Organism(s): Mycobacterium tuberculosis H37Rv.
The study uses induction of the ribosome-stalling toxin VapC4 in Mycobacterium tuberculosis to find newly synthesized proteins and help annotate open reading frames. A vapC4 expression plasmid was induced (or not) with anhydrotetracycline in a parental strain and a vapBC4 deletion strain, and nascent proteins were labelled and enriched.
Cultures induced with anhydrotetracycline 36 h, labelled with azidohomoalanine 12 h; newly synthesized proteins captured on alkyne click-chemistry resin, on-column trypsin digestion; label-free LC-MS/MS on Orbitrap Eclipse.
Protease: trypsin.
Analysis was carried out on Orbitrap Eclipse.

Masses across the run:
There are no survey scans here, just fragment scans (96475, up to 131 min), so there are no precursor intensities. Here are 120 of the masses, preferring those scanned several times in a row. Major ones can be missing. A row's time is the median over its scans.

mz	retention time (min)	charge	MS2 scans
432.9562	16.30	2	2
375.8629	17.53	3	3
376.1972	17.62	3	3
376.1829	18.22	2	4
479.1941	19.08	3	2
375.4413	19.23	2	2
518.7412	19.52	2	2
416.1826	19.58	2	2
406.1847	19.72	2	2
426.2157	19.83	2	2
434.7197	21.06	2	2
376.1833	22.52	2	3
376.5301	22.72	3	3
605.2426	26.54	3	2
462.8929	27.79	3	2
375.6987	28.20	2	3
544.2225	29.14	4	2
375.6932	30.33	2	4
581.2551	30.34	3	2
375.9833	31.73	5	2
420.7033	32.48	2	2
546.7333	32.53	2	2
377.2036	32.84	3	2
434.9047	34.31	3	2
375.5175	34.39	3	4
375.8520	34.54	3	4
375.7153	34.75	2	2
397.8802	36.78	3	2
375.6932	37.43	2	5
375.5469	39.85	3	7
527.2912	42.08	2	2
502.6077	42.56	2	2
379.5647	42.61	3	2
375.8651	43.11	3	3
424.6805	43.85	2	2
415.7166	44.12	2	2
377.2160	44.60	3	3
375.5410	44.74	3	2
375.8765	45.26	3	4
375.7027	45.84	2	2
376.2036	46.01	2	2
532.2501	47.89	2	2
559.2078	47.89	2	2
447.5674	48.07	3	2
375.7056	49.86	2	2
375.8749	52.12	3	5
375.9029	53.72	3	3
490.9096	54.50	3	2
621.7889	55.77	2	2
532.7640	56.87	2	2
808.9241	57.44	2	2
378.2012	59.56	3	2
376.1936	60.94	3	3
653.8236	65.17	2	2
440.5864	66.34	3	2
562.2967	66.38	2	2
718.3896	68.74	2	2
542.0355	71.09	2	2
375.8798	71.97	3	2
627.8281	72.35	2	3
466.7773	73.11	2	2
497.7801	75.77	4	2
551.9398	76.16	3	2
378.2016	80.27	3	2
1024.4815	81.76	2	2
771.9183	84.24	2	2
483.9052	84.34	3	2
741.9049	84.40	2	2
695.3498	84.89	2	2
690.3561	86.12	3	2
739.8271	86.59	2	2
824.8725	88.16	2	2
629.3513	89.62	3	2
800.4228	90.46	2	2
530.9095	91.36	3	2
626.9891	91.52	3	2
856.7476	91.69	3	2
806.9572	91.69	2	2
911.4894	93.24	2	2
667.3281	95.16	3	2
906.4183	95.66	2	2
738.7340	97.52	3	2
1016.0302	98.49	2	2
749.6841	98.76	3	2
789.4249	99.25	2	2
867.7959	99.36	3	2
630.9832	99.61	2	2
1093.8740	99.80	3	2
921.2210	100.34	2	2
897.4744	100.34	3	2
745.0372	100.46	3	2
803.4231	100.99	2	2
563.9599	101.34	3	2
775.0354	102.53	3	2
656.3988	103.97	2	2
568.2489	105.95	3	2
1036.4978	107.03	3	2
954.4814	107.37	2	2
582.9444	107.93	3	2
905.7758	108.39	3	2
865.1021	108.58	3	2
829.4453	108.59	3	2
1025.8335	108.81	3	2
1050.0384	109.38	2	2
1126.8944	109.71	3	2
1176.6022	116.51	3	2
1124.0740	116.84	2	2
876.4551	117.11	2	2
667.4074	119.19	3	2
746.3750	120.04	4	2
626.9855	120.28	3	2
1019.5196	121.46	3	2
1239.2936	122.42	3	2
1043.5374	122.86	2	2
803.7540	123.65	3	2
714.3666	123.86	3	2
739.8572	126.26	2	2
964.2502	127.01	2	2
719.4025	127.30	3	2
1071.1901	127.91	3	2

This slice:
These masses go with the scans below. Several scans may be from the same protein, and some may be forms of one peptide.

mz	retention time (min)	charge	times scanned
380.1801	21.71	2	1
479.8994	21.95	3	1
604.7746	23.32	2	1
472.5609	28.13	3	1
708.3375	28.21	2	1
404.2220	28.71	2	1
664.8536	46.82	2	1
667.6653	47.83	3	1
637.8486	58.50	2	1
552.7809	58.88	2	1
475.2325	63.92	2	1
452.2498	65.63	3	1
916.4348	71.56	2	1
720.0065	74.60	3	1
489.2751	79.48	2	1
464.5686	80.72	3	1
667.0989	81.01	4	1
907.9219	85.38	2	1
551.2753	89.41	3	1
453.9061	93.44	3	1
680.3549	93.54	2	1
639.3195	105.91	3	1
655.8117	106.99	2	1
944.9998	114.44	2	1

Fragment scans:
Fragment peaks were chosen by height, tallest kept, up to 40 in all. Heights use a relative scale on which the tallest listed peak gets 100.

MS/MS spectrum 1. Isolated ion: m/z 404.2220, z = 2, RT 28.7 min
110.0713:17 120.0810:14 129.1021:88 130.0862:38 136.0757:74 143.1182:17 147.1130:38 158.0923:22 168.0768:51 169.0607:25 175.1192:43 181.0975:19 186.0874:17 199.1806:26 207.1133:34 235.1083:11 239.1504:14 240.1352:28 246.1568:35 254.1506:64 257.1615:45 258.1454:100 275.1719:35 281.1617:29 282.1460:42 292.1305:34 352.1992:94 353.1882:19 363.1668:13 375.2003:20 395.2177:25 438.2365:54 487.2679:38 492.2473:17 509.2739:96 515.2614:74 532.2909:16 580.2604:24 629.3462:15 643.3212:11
Best hit: QGIAYQK (prob. 99%)
Protein: Glutaredoxin-like protein NrdH (nrdH, I6YB06)
Ions assigned: 147.1130: y1 | 275.1719: y2 | 438.2365: y3 | 509.2739: y4 | 186.0874: b2 | 129.1021: y1-H2O | 130.0862: y1-NH3 | 257.1615: y2-H2O | 258.1454: y2-NH3 | 492.2473: y4-NH3 | 168.0768: b2-H2O | 169.0607: b2-NH3 | 281.1617: b3-H2O | 282.1460: b3-NH3 | 352.1992: b4-H2O | 515.2614: b5-H2O | 643.3212: b6-H2O | 158.0923: a2 | 395.2177: prec-H2O^2 | 207.1133: internal AY-CO | 235.1083: internal AY | 292.1305: internal YQ | 363.1668: internal AYQ | 136.0757: imm(Y)

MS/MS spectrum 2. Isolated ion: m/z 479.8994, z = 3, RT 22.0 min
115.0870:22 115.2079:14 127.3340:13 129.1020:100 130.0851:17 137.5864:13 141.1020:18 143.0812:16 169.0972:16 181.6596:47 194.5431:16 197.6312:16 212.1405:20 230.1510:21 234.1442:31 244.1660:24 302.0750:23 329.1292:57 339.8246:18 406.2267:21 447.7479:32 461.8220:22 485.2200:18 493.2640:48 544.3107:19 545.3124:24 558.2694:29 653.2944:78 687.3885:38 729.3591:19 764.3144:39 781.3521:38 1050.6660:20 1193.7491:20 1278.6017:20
Best hit: TKPAC(+57.02)VQC(+57.02)SATSK (prob. 99%)
Protein: Glutaredoxin-like protein NrdH (nrdH, I6YB06)
Ions assigned: 234.1442: y2 | 406.2267: y4 | 493.2640: y5 | 653.2944: y6 | 781.3521: y7 | 230.1510: b2 | 558.2694: b5 | 129.1020: y1-H2O | 130.0851: y1-NH3 | 764.3144: y7-NH3 | 212.1405: b2-H2O | 329.1292: internal PAC(+57.02)

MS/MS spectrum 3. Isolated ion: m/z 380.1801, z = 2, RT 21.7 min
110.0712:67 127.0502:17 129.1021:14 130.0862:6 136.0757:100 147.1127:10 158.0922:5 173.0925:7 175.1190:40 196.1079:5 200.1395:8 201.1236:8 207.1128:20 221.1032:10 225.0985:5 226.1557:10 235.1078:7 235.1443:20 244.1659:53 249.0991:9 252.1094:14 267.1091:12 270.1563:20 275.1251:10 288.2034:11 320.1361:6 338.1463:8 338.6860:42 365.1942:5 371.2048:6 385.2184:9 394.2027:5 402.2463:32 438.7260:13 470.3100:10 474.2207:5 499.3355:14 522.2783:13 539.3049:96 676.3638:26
Best hit: GDIDDPK (prob. 90%)
Protein: Uncharacterized protein Rv1480 (Rv1480, P9WLX5)
Ions assigned: 147.1127: y1 | 244.1659: y2 | 474.2207: y4 | 129.1021: y1-H2O | 130.0862: y1-NH3 | 226.1557: y2-H2O

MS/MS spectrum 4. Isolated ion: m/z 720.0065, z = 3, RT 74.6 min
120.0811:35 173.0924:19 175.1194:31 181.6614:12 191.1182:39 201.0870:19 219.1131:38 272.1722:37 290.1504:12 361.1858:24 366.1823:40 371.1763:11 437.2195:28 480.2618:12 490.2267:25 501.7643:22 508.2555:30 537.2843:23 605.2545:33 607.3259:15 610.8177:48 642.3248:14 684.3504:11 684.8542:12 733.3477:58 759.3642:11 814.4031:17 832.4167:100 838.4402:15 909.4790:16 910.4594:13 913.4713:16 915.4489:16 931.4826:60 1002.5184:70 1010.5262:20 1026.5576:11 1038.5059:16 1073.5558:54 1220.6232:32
Best hit: AEELSESTDWTATSAEFRK (prob. 60%) or other (prob. 40%)
Protein: Conserved alanine and arginine rich protein (Rv2731, I6XF60), if the peptide is right
Ions assigned: 838.4402: y7 | 909.4790: y8 | 1010.5262: y9 | 201.0870: b2 | 173.0924: a2 | 120.0811: imm(F)
Likely interfering peptide: AFFAAVVKDEADR, 2+, precursor 719.87. Ions: 175.1194: y1 | 219.1131: b2 | 361.1858: y3 | 366.1823: b3 | 437.2195: b4 | 490.2267: y4 | 508.2555: b5 | 605.2545: y5 | 607.3259: b6 | 733.3477: y6 | 832.4167: y7 | 931.4826: y8 | 1002.5184: y9 | 1073.5558: y10 | 1220.6232: y11

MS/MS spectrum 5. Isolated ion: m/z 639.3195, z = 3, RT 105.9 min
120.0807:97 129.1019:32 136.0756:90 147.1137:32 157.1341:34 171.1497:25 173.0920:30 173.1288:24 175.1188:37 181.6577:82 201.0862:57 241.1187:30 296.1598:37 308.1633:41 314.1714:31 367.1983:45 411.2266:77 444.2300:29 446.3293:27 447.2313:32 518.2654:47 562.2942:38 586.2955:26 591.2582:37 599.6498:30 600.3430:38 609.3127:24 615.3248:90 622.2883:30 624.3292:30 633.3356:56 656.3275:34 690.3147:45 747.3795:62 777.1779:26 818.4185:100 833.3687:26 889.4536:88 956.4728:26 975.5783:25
Best hit: EALAAEAEELAANATQWK (prob. 99%)
Protein: Conserved alanine and arginine rich protein (Rv2731, I6XF60)
Ions assigned: 147.1137: y1 | 562.2942: y4 | 633.3356: y5 | 747.3795: y6 | 818.4185: y7 | 889.4536: y8 | 201.0862: b2 | 314.1714: b3 | 656.3275: b7 | 129.1019: y1-H2O | 444.2300: y3-NH3 | 615.3248: y5-H2O | 308.1633: y5-H2O^2 | 296.1598: b3-H2O | 367.1983: b4-H2O | 173.0920: a2

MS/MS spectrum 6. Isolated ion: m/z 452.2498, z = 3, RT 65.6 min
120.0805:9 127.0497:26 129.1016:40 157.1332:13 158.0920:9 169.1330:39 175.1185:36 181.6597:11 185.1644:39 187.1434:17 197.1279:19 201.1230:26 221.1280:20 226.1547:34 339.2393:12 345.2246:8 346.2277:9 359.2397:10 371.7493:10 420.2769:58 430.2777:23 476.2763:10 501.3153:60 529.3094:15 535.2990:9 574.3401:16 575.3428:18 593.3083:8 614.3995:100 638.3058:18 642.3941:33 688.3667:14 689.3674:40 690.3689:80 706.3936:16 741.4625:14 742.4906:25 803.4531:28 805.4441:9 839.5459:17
Best hit: GDIDDPKLAAALR (prob. 99%)
Protein: Uncharacterized protein Rv1480 (Rv1480, P9WLX5)
Ions assigned: 175.1185: y1 | 359.2397: y3 | 430.2777: y4 | 501.3153: y5 | 614.3995: y6 | 742.4906: y7 | 371.7493: y7^2 | 839.5459: y8 | 420.2769: y8^2 | 535.2990: y10^2 | 158.0920: y1-NH3 | 339.2393: internal PKL

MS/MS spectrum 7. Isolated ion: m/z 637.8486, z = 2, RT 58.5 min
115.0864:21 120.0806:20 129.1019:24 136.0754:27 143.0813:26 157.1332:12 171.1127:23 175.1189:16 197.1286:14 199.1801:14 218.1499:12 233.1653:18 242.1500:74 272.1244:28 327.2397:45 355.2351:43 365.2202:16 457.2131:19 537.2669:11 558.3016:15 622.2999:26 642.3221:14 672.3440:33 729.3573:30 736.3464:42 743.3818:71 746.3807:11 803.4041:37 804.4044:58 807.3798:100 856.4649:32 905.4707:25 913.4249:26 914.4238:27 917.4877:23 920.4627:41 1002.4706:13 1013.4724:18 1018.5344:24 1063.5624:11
Best hit: LGALIANGAAM(+15.99)TR (prob. 99%)
Protein: Uncharacterized protein Rv1480 (Rv1480, P9WLX5)
Ions assigned: 175.1189: y1 | 622.2999: y6 | 736.3464: y7 | 807.3798: y8 | 920.4627: y9 | 171.1127: b2 | 242.1500: b3 | 355.2351: b4 | 558.3016: y6-CH4SO | 672.3440: y7-CH4SO | 743.3818: y8-CH4SO | 856.4649: y9-CH4SO | 327.2397: a4

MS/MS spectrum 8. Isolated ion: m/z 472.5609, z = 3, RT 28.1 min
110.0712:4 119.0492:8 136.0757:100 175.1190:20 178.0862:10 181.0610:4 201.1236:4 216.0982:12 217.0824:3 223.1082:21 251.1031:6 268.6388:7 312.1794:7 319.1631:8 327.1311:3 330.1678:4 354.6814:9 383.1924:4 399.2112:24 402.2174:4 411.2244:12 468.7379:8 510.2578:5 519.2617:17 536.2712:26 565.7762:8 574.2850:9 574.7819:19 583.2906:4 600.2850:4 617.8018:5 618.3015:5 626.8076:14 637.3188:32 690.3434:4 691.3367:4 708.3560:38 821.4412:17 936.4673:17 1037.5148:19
Best hit: YSQTDLATHSHR (prob. 99%)
Protein: Acetolactate synthase large subunit IlvB1 (ilvB1, P9WG41)
Ions assigned: 175.1190: y1 | 312.1794: y2 | 399.2112: y3 | 536.2712: y4 | 268.6388: y4^2 | 637.3188: y5 | 319.1631: y5^2 | 708.3560: y6 | 354.6814: y6^2 | 821.4412: y7 | 411.2244: y7^2 | 936.4673: y8 | 468.7379: y8^2 | 1037.5148: y9 | 519.2617: y9^2 | 583.2906: y10^2 | 626.8076: y11^2 | 251.1031: b2 | 690.3434: y6-H2O | 402.2174: y7-H2O^2 | 510.2578: y9-H2O^2 | 574.2850: y10-H2O^2 | 574.7819: y10-NH3^2 | 617.8018: y11-H2O^2 | 223.1082: a2 | 216.0982: internal SQ | 217.0824: internal TD | 330.1678: internal TDL | 110.0712: imm(H) | 136.0757: imm(Y) | 618.3015: y11-H2O^2+i

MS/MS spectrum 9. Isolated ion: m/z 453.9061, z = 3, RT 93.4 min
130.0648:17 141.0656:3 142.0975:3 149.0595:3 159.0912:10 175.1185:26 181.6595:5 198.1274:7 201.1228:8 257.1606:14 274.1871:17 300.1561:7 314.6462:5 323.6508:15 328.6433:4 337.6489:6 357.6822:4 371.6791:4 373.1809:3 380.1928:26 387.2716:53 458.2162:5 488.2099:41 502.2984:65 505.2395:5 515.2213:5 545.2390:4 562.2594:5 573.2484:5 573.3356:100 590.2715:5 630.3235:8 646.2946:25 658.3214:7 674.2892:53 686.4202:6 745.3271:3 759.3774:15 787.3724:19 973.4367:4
Best hit: TDRDWLADIVR (prob. 99%)
Protein: Uncharacterized protein Rv1480 (Rv1480, P9WLX5)
Ions assigned: 175.1185: y1 | 274.1871: y2 | 387.2716: y3 | 502.2984: y4 | 573.3356: y5 | 686.4202: y6 | 373.1809: b3 | 488.2099: b4 | 674.2892: b5 | 337.6489: b5^2 | 787.3724: b6 | 973.4367: b8 | 257.1606: y2-NH3 | 328.6433: b5-H2O^2 | 646.2946: a5 | 759.3774: a6 | 300.1561: internal LAD | 458.2162: internal RDW | 159.0912: imm(W)

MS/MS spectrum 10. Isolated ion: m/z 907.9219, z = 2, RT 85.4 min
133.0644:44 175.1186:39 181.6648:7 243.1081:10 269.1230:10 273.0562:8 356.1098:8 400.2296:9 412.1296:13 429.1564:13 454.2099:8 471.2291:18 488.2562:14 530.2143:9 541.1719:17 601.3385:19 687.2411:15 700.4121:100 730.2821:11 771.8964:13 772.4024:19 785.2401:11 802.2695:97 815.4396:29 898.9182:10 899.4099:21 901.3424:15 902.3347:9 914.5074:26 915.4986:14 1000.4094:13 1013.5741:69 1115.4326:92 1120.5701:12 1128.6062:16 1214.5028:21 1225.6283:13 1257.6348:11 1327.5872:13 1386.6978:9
Best hit: C(+39.99)EREEDVVDVINQAR (prob. 75%) or other (prob. 25%)
Protein: Acetolactate synthase large subunit IlvB1 (ilvB1, P9WG41), if the peptide is right
Ions assigned: 175.1186: y1 | 488.2562: y4 | 601.3385: y5 | 700.4121: y6 | 815.4396: y7 | 914.5074: y8 | 1013.5741: y9 | 1128.6062: y10 | 1257.6348: y11 | 1386.6978: y12 | 771.8964: y13^2 | 273.0562: b2 | 429.1564: b3 | 687.2411: b5 | 802.2695: b6 | 901.3424: b7 | 1000.4094: b8 | 1115.4326: b9 | 1214.5028: b10 | 1327.5872: b11 | 471.2291: y4-NH3 | 412.1296: b3-NH3 | 541.1719: b4-NH3 | 785.2401: b6-NH3 | 898.9182: prec-H2O^2 | 899.4099: prec-NH3^2 | 243.1081: internal NQ | 772.4024: y13^2+i

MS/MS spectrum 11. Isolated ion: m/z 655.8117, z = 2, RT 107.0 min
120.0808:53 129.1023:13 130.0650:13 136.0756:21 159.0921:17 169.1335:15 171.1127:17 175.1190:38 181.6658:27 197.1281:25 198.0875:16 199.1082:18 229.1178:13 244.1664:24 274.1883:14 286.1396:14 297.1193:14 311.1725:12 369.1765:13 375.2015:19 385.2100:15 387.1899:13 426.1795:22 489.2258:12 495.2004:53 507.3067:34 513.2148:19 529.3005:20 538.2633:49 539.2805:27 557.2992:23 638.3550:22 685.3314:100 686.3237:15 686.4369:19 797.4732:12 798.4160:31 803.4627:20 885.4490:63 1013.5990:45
Best hit: (-17.03)-QWQSLFYAER (prob. 99%)
Protein: Acetolactate synthase large subunit IlvB1 (ilvB1, P9WG41)
Ions assigned: 175.1190: y1 | 375.2015: y3 | 538.2633: y4 | 685.3314: y5 | 798.4160: y6 | 885.4490: y7 | 426.1795: b3 | 513.2148: b4 | 495.2004: b4-H2O | 120.0808: imm(F) | 136.0756: imm(Y) | 159.0921: imm(W)

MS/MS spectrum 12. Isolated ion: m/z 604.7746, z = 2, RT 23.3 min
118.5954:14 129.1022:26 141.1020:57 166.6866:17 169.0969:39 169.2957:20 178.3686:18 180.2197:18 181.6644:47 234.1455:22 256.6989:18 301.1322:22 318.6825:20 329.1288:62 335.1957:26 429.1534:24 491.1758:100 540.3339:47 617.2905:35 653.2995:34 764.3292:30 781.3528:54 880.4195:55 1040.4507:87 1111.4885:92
Against scan 2, this peptide measures about 229.14 Da lighter. The peaks in common include scan 2's y2, y6 and y7. Shifted by that mass: scan 2's b5 to 329.1288 (b3 here).
Best hit: PAC(+57.02)VQC(+57.02)SATSK (prob. 99%)
Protein: Glutaredoxin-like protein NrdH (nrdH, I6YB06)
Ions assigned: 234.1455: y2 | 335.1957: y3 | 653.2995: y6 | 781.3528: y7 | 880.4195: y8 | 1040.4507: y9 | 1111.4885: y10 | 169.0969: b2 | 329.1288: b3 | 129.1022: y1-H2O | 764.3292: y7-NH3 | 141.1020: a2 | 301.1322: a3

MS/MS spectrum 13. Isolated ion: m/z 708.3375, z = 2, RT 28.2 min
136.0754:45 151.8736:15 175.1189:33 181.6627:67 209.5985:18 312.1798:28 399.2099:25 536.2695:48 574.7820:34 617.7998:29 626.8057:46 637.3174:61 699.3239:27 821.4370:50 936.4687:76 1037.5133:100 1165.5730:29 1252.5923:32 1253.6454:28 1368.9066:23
Same neutral mass as scan 8, at another charge and at about the same time. Recurring here: that scan's y2, y3, y4, y5, y7, y8, y9 and y11^2.
Best hit: YSQTDLATHSHR (prob. 99%)
Protein: Acetolactate synthase large subunit IlvB1 (ilvB1, P9WG41)
Ions assigned: 175.1189: y1 | 312.1798: y2 | 399.2099: y3 | 536.2695: y4 | 637.3174: y5 | 821.4370: y7 | 936.4687: y8 | 1037.5133: y9 | 1165.5730: y10 | 626.8057: y11^2 | 574.7820: y10-NH3^2 | 617.7998: y11-H2O^2 | 136.0754: imm(Y)

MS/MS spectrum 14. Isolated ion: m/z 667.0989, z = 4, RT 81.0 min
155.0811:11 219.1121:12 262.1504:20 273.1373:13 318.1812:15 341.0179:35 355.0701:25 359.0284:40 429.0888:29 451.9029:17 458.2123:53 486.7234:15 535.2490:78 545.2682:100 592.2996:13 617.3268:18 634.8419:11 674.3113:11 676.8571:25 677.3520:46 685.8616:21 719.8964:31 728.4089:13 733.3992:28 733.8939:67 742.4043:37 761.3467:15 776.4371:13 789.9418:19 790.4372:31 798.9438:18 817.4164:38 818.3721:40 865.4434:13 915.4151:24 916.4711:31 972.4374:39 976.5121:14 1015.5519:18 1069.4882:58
Best hit: QKLDGVLHGDHLGLIPGPGSEPGESR (prob. 99%)
Protein: Uncharacterized protein Rv1480 (Rv1480, P9WLX5)
Ions assigned: 262.1504: y2 | 545.2682: y5 | 273.1373: y5^2 | 674.3113: y6 | 761.3467: y7 | 818.3721: y8 | 915.4151: y9 | 458.2123: y9^2 | 972.4374: y10 | 486.7234: y10^2 | 1069.4882: y11 | 535.2490: y11^2 | 592.2996: y18^3 | 685.8616: b13^2 | 742.4043: b14^2 | 798.9438: b15^2 | 677.3520: b13-NH3^2 | 733.8939: b14-NH3^2 | 789.9418: b15-H2O^2 | 790.4372: b15-NH3^2 | 155.0811: internal PG

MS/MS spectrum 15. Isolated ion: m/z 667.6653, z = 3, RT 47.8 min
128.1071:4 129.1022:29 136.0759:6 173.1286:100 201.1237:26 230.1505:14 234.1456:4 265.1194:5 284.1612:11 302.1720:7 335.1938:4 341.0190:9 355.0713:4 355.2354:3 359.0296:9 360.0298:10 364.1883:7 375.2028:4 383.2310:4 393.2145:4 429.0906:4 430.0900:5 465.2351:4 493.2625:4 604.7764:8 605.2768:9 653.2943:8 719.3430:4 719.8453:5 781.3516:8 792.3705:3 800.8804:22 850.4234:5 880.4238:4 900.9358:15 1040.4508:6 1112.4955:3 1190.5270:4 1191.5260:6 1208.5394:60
Compared with scan 2, this peptide measures about 563.30 Da heavier. Shared peaks include that scan's y2, y5, y6 and y7.
Best hit: TVTVYTKPAC(+57.02)VQC(+57.02)SATSK (prob. 99%)
Protein: Glutaredoxin-like protein NrdH (nrdH, I6YB06)
Ions assigned: 234.1456: y2 | 335.1938: y3 | 493.2625: y5 | 653.2943: y6 | 781.3516: y7 | 880.4238: y8 | 1040.4508: y9 | 1208.5394: y11 | 604.7764: y11^2 | 719.3430: y13^2 | 800.8804: y14^2 | 850.4234: y15^2 | 900.9358: y16^2 | 201.1237: b2 | 302.1720: b3 | 129.1022: y1-H2O | 1190.5270: y11-H2O | 1191.5260: y11-NH3 | 792.3705: y14-NH3^2 | 284.1612: b3-H2O | 383.2310: b4-H2O | 173.1286: a2 | 230.1505: internal TK | 265.1194: internal YT | 364.1883: internal TVY | 375.2028: internal YTK-H2O | 393.2145: internal YTK | 465.2351: internal TVYT | 136.0759: imm(Y) | 605.2768: y11^2+i | 719.8453: y13^2+i

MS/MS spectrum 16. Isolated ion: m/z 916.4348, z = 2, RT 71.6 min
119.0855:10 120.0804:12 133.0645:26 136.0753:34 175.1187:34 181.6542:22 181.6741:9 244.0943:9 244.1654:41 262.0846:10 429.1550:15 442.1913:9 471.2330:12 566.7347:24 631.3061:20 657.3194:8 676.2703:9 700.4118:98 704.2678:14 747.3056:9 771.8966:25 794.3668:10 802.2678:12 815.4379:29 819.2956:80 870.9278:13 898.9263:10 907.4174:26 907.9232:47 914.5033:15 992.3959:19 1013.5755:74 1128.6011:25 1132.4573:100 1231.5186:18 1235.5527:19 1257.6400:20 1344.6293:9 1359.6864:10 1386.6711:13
Best hit: C(+57.02)EREEDVVDVINQAR (prob. 99%)
Protein: Acetolactate synthase large subunit IlvB1 (ilvB1, P9WG41)
Ions assigned: 175.1187: y1 | 700.4118: y6 | 815.4379: y7 | 914.5033: y8 | 1013.5755: y9 | 1128.6011: y10 | 1257.6400: y11 | 1386.6711: y12 | 771.8966: y13^2 | 704.2678: b5 | 819.2956: b6 | 1132.4573: b9 | 566.7347: b9^2 | 1231.5186: b10 | 471.2330: y4-NH3 | 429.1550: b3-NH3 | 802.2678: b6-NH3 | 262.0846: a2 | 676.2703: a5 | 907.4174: prec-H2O^2 | 907.9232: prec-NH3^2

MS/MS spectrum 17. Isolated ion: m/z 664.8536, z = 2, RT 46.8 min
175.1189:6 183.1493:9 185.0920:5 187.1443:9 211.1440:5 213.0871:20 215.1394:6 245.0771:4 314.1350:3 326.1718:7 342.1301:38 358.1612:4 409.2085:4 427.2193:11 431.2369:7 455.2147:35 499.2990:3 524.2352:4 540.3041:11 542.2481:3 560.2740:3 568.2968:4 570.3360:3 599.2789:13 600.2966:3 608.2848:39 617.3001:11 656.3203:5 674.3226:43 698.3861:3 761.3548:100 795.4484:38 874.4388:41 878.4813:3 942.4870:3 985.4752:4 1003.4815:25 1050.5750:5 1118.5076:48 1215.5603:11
Best hit: TIATM(+15.99)PQAPAGVR (prob. 90%)
Protein: Uncharacterized protein Rv1480 (Rv1480, P9WLX5)
Ions assigned: 175.1189: y1 | 499.2990: y5 | 570.3360: y6 | 795.4484: y8 | 942.4870: y9 | 215.1394: b2 | 878.4813: y9-CH4SO | 1050.5750: y11-CH4SO | 187.1443: a2
Likely interfering peptide: LPDELSGGEQQR, 2+, precursor 664.83. Ions: 211.1440: b2 | 326.1718: b3 | 431.2369: y3 | 455.2147: b4 | 568.2968: b5 | 617.3001: y5 | 674.3226: y6 | 761.3548: y7 | 874.4388: y8 | 1003.4815: y9 | 1118.5076: y10 | 1215.5603: y11

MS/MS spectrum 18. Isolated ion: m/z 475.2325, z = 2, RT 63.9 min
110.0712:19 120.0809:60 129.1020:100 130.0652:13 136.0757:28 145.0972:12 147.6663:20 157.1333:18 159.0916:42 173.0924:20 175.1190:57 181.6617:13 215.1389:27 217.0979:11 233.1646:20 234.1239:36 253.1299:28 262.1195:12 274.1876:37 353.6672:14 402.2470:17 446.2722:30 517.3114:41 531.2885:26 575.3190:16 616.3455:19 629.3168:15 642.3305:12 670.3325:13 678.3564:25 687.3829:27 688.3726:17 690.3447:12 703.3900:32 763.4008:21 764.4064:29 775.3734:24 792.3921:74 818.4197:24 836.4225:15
Best hit: MDWAVTAR (prob. 99%)
Protein: Uncharacterized protein Rv1480 (Rv1480, P9WLX5)
Ions assigned: 175.1190: y1 | 446.2722: y4 | 517.3114: y5 | 703.3900: y6 | 818.4197: y7 | 159.0916: imm(W)

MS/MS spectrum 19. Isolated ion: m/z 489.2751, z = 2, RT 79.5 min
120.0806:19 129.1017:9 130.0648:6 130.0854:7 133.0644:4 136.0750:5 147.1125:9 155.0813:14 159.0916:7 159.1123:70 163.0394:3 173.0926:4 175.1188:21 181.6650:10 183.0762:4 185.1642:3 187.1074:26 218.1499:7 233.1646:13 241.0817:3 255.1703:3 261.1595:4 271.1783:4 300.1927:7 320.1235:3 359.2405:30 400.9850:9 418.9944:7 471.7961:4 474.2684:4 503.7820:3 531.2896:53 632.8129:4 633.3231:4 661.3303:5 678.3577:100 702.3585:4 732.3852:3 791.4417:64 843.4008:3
Best hit: SVIFGDALR (prob. 99%)
Protein: 3-ketosteroid-9-alpha-monooxygenase, ferredoxin reductase component (hmp, P9WJ93)
Ions assigned: 175.1188: y1 | 359.2405: y3 | 474.2684: y4 | 531.2896: y5 | 678.3577: y6 | 791.4417: y7 | 187.1074: b2 | 300.1927: b3 | 271.1783: y2-NH3 | 661.3303: y6-NH3 | 159.1123: a2 | 233.1646: internal IF-CO | 261.1595: internal IF | 320.1235: internal FGD | 120.0806: imm(F)

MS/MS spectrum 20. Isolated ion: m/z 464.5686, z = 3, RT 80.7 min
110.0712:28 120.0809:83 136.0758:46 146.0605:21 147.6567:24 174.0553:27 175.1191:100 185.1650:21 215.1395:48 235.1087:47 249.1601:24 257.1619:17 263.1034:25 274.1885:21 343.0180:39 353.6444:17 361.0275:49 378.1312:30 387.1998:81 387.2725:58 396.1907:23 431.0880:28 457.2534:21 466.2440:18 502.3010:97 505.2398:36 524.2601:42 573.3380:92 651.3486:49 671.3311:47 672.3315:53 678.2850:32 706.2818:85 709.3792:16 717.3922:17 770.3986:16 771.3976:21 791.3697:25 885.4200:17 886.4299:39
Relative to scan 9, this peptide measures about 31.99 Da heavier. Shared peaks include scan 9's y1, y2, y3, y4 and y5. Shifted by that mass, divided by the ion's charge: scan 9's b5 to 706.2818, b5^2 to 353.6444.
Best hit: TDRDW(+31.99)LADIVR (prob. 85%) or other (prob. 15%)
Protein: Uncharacterized protein Rv1480 (Rv1480, P9WLX5)
Ions assigned: 175.1191: y1 | 274.1885: y2 | 387.2725: y3 | 502.3010: y4 | 573.3380: y5 | 706.2818: b5 | 353.6444: b5^2 | 257.1619: y2-NH3 | 678.2850: a5

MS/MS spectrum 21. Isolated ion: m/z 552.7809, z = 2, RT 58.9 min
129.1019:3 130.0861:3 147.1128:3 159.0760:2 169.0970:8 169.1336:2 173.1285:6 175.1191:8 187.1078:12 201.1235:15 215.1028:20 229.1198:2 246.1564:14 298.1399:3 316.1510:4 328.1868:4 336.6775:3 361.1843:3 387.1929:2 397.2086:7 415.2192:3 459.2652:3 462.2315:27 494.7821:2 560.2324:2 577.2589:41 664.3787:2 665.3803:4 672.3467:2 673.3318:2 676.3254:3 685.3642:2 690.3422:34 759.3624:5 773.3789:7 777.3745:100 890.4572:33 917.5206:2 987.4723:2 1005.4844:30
Best hit: VDISLDSEAR (prob. 99%)
Protein: Glutaredoxin-like protein NrdH (nrdH, I6YB06)
Ions assigned: 175.1191: y1 | 246.1564: y2 | 462.2315: y4 | 577.2589: y5 | 690.3422: y6 | 777.3745: y7 | 890.4572: y8 | 1005.4844: y9 | 215.1028: b2 | 328.1868: b3 | 415.2192: b4 | 560.2324: y5-NH3 | 759.3624: y7-H2O | 987.4723: y9-H2O | 397.2086: b4-H2O | 187.1078: a2 | 173.1285: internal IS-CO | 201.1235: internal IS | 229.1198: internal DI | 298.1399: internal DIS-H2O | 316.1510: internal DIS

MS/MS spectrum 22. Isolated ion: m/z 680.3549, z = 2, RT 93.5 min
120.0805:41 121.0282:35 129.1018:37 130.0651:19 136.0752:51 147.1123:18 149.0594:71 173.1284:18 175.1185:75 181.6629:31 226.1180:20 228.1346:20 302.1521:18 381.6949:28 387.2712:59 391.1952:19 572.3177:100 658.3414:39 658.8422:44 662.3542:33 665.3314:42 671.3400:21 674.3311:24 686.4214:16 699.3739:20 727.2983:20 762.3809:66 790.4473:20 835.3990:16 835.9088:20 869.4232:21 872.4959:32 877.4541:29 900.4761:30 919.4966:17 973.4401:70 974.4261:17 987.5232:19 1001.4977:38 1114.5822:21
Same neutral mass as scan 9, in a different charge state and at about the same time. The peaks in common include scan 9's b8, y1, y3 and y6.
Best hit: TDRDWLADIVR (prob. 99%)
Protein: Uncharacterized protein Rv1480 (Rv1480, P9WLX5)
Ions assigned: 175.1185: y1 | 387.2712: y3 | 686.4214: y6 | 872.4959: y7 | 987.5232: y8 | 572.3177: y9^2 | 973.4401: b8 | 671.3400: prec-H2O^2

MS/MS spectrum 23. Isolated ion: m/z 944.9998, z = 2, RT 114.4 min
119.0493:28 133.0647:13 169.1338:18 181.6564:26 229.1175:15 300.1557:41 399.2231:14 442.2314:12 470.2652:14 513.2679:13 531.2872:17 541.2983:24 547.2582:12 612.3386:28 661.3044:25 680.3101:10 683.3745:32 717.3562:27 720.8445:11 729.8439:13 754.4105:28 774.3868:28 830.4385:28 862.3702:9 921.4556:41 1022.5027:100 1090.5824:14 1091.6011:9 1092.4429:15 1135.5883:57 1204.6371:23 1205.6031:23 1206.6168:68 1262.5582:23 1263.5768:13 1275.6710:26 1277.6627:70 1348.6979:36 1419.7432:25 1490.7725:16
Best hit: DLAVAAAAAITFLNSGGGNR (prob. 99%)
Protein: Uncharacterized protein Rv1480 (Rv1480, P9WLX5)
Ions assigned: 547.2582: y6 | 661.3044: y7 | 774.3868: y8 | 921.4556: y9 | 1022.5027: y10 | 1135.5883: y11 | 1206.6168: y12 | 1277.6627: y13 | 1348.6979: y14 | 1419.7432: y15 | 1490.7725: y16 | 229.1175: b2 | 300.1557: b3 | 399.2231: b4 | 470.2652: b5 | 541.2983: b6 | 612.3386: b7 | 683.3745: b8 | 754.4105: b9
Likely interfering peptide: QGREEFDTELGPVVANFLLADEINR, 3+, precursor 944.81. Ions: 531.2872: y4 | 717.3562: y6 | 830.4385: y7 | 862.3702: b7 | 1204.6371: y10 | 1262.5582: b11 | 1275.6710: y11

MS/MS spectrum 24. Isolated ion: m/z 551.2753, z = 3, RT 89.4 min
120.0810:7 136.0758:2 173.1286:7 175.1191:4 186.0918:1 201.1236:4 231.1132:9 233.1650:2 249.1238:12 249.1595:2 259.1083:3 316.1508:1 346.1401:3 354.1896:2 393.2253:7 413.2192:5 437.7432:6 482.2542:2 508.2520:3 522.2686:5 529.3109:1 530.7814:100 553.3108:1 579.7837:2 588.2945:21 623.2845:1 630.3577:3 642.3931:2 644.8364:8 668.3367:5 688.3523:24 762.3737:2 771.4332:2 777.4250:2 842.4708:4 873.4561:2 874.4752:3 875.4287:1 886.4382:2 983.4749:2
Best hit: EFSIDPALRDDFAR (prob. 99%)
Protein: Uncharacterized protein Rv1480 (Rv1480, P9WLX5)
Ions assigned: 175.1191: y1 | 393.2253: y3 | 508.2520: y4 | 623.2845: y5 | 482.2542: y8^2 | 530.7814: y9^2 | 588.2945: y10^2 | 644.8364: y11^2 | 688.3523: y12^2 | 522.2686: y9-NH3^2 | 579.7837: y10-NH3^2 | 259.1083: b2-H2O | 346.1401: b3-H2O | 249.1238: a2 | 173.1286: internal SI-CO | 201.1236: internal SI | 316.1508: internal SID | 553.3108: internal PALRD | 668.3367: internal PALRDD | 120.0810: imm(F)
Likely interfering peptide: FLAELGSLPR, 2+, precursor 551.82. Ions: 529.3109: y5 | 642.3931: y6 | 771.4332: y7 | 842.4708: y8

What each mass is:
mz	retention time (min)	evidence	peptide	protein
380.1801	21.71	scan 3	GDIDDPK	Rv1480
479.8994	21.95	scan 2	TKPAC(+57.02)VQC(+57.02)SATSK	nrdH
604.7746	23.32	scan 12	PAC(+57.02)VQC(+57.02)SATSK	nrdH
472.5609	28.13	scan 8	YSQTDLATHSHR	ilvB1
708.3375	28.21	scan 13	YSQTDLATHSHR	ilvB1
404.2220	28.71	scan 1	QGIAYQK	nrdH
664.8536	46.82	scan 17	TIATM(+15.99)PQAPAGVR	Rv1480
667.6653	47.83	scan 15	TVTVYTKPAC(+57.02)VQC(+57.02)SATSK	nrdH
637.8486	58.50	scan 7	LGALIANGAAM(+15.99)TR	Rv1480
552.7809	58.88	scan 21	VDISLDSEAR	nrdH
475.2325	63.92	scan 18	MDWAVTAR	Rv1480
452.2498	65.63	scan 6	GDIDDPKLAAALR	Rv1480
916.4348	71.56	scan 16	C(+57.02)EREEDVVDVINQAR	ilvB1
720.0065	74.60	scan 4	AEELSESTDWTATSAEFRK (uncertain)	Conserved alanine and arginine rich protein (I6XF60), if the peptide is right
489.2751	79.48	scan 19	SVIFGDALR	hmp
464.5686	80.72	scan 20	TDRDW(+31.99)LADIVR	Rv1480
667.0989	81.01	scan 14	QKLDGVLHGDHLGLIPGPGSEPGESR	Rv1480
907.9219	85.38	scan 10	C(+39.99)EREEDVVDVINQAR (uncertain)	ilvB1, if the peptide is right
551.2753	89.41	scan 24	EFSIDPALRDDFAR	Rv1480
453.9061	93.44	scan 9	TDRDWLADIVR	Rv1480
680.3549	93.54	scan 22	TDRDWLADIVR	Rv1480
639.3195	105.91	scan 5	EALAAEAEELAANATQWK	Conserved alanine and arginine rich protein (I6XF60)
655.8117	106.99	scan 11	(-17.03)-QWQSLFYAER	ilvB1
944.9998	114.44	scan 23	DLAVAAAAAITFLNSGGGNR	Rv1480

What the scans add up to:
- Scans 1, 2, 12, 15 and 21: 5 peptides of Glutaredoxin-like protein NrdH (nrdH, I6YB06). These scans cover residues 2-19 and 24-40 of its 79 residues.
- Scans 3, 6, 7, 9, 14, 17, 18, 20, 22, 23 and 24: 9 peptides of Uncharacterized protein Rv1480 (Rv1480, P9WLX5). These scans cover residues 18-30, 38-63, 74-81, 119-151, 167-179, 255-268 and 293-303 of its 317 residues.
- Scans 8, 11, 13 and 16: 3 peptides of Acetolactate synthase large subunit IlvB1 (ilvB1, P9WG41). These scans cover residues 515-536 and 554-568 of its 618 residues. Scan 10 may belong here too.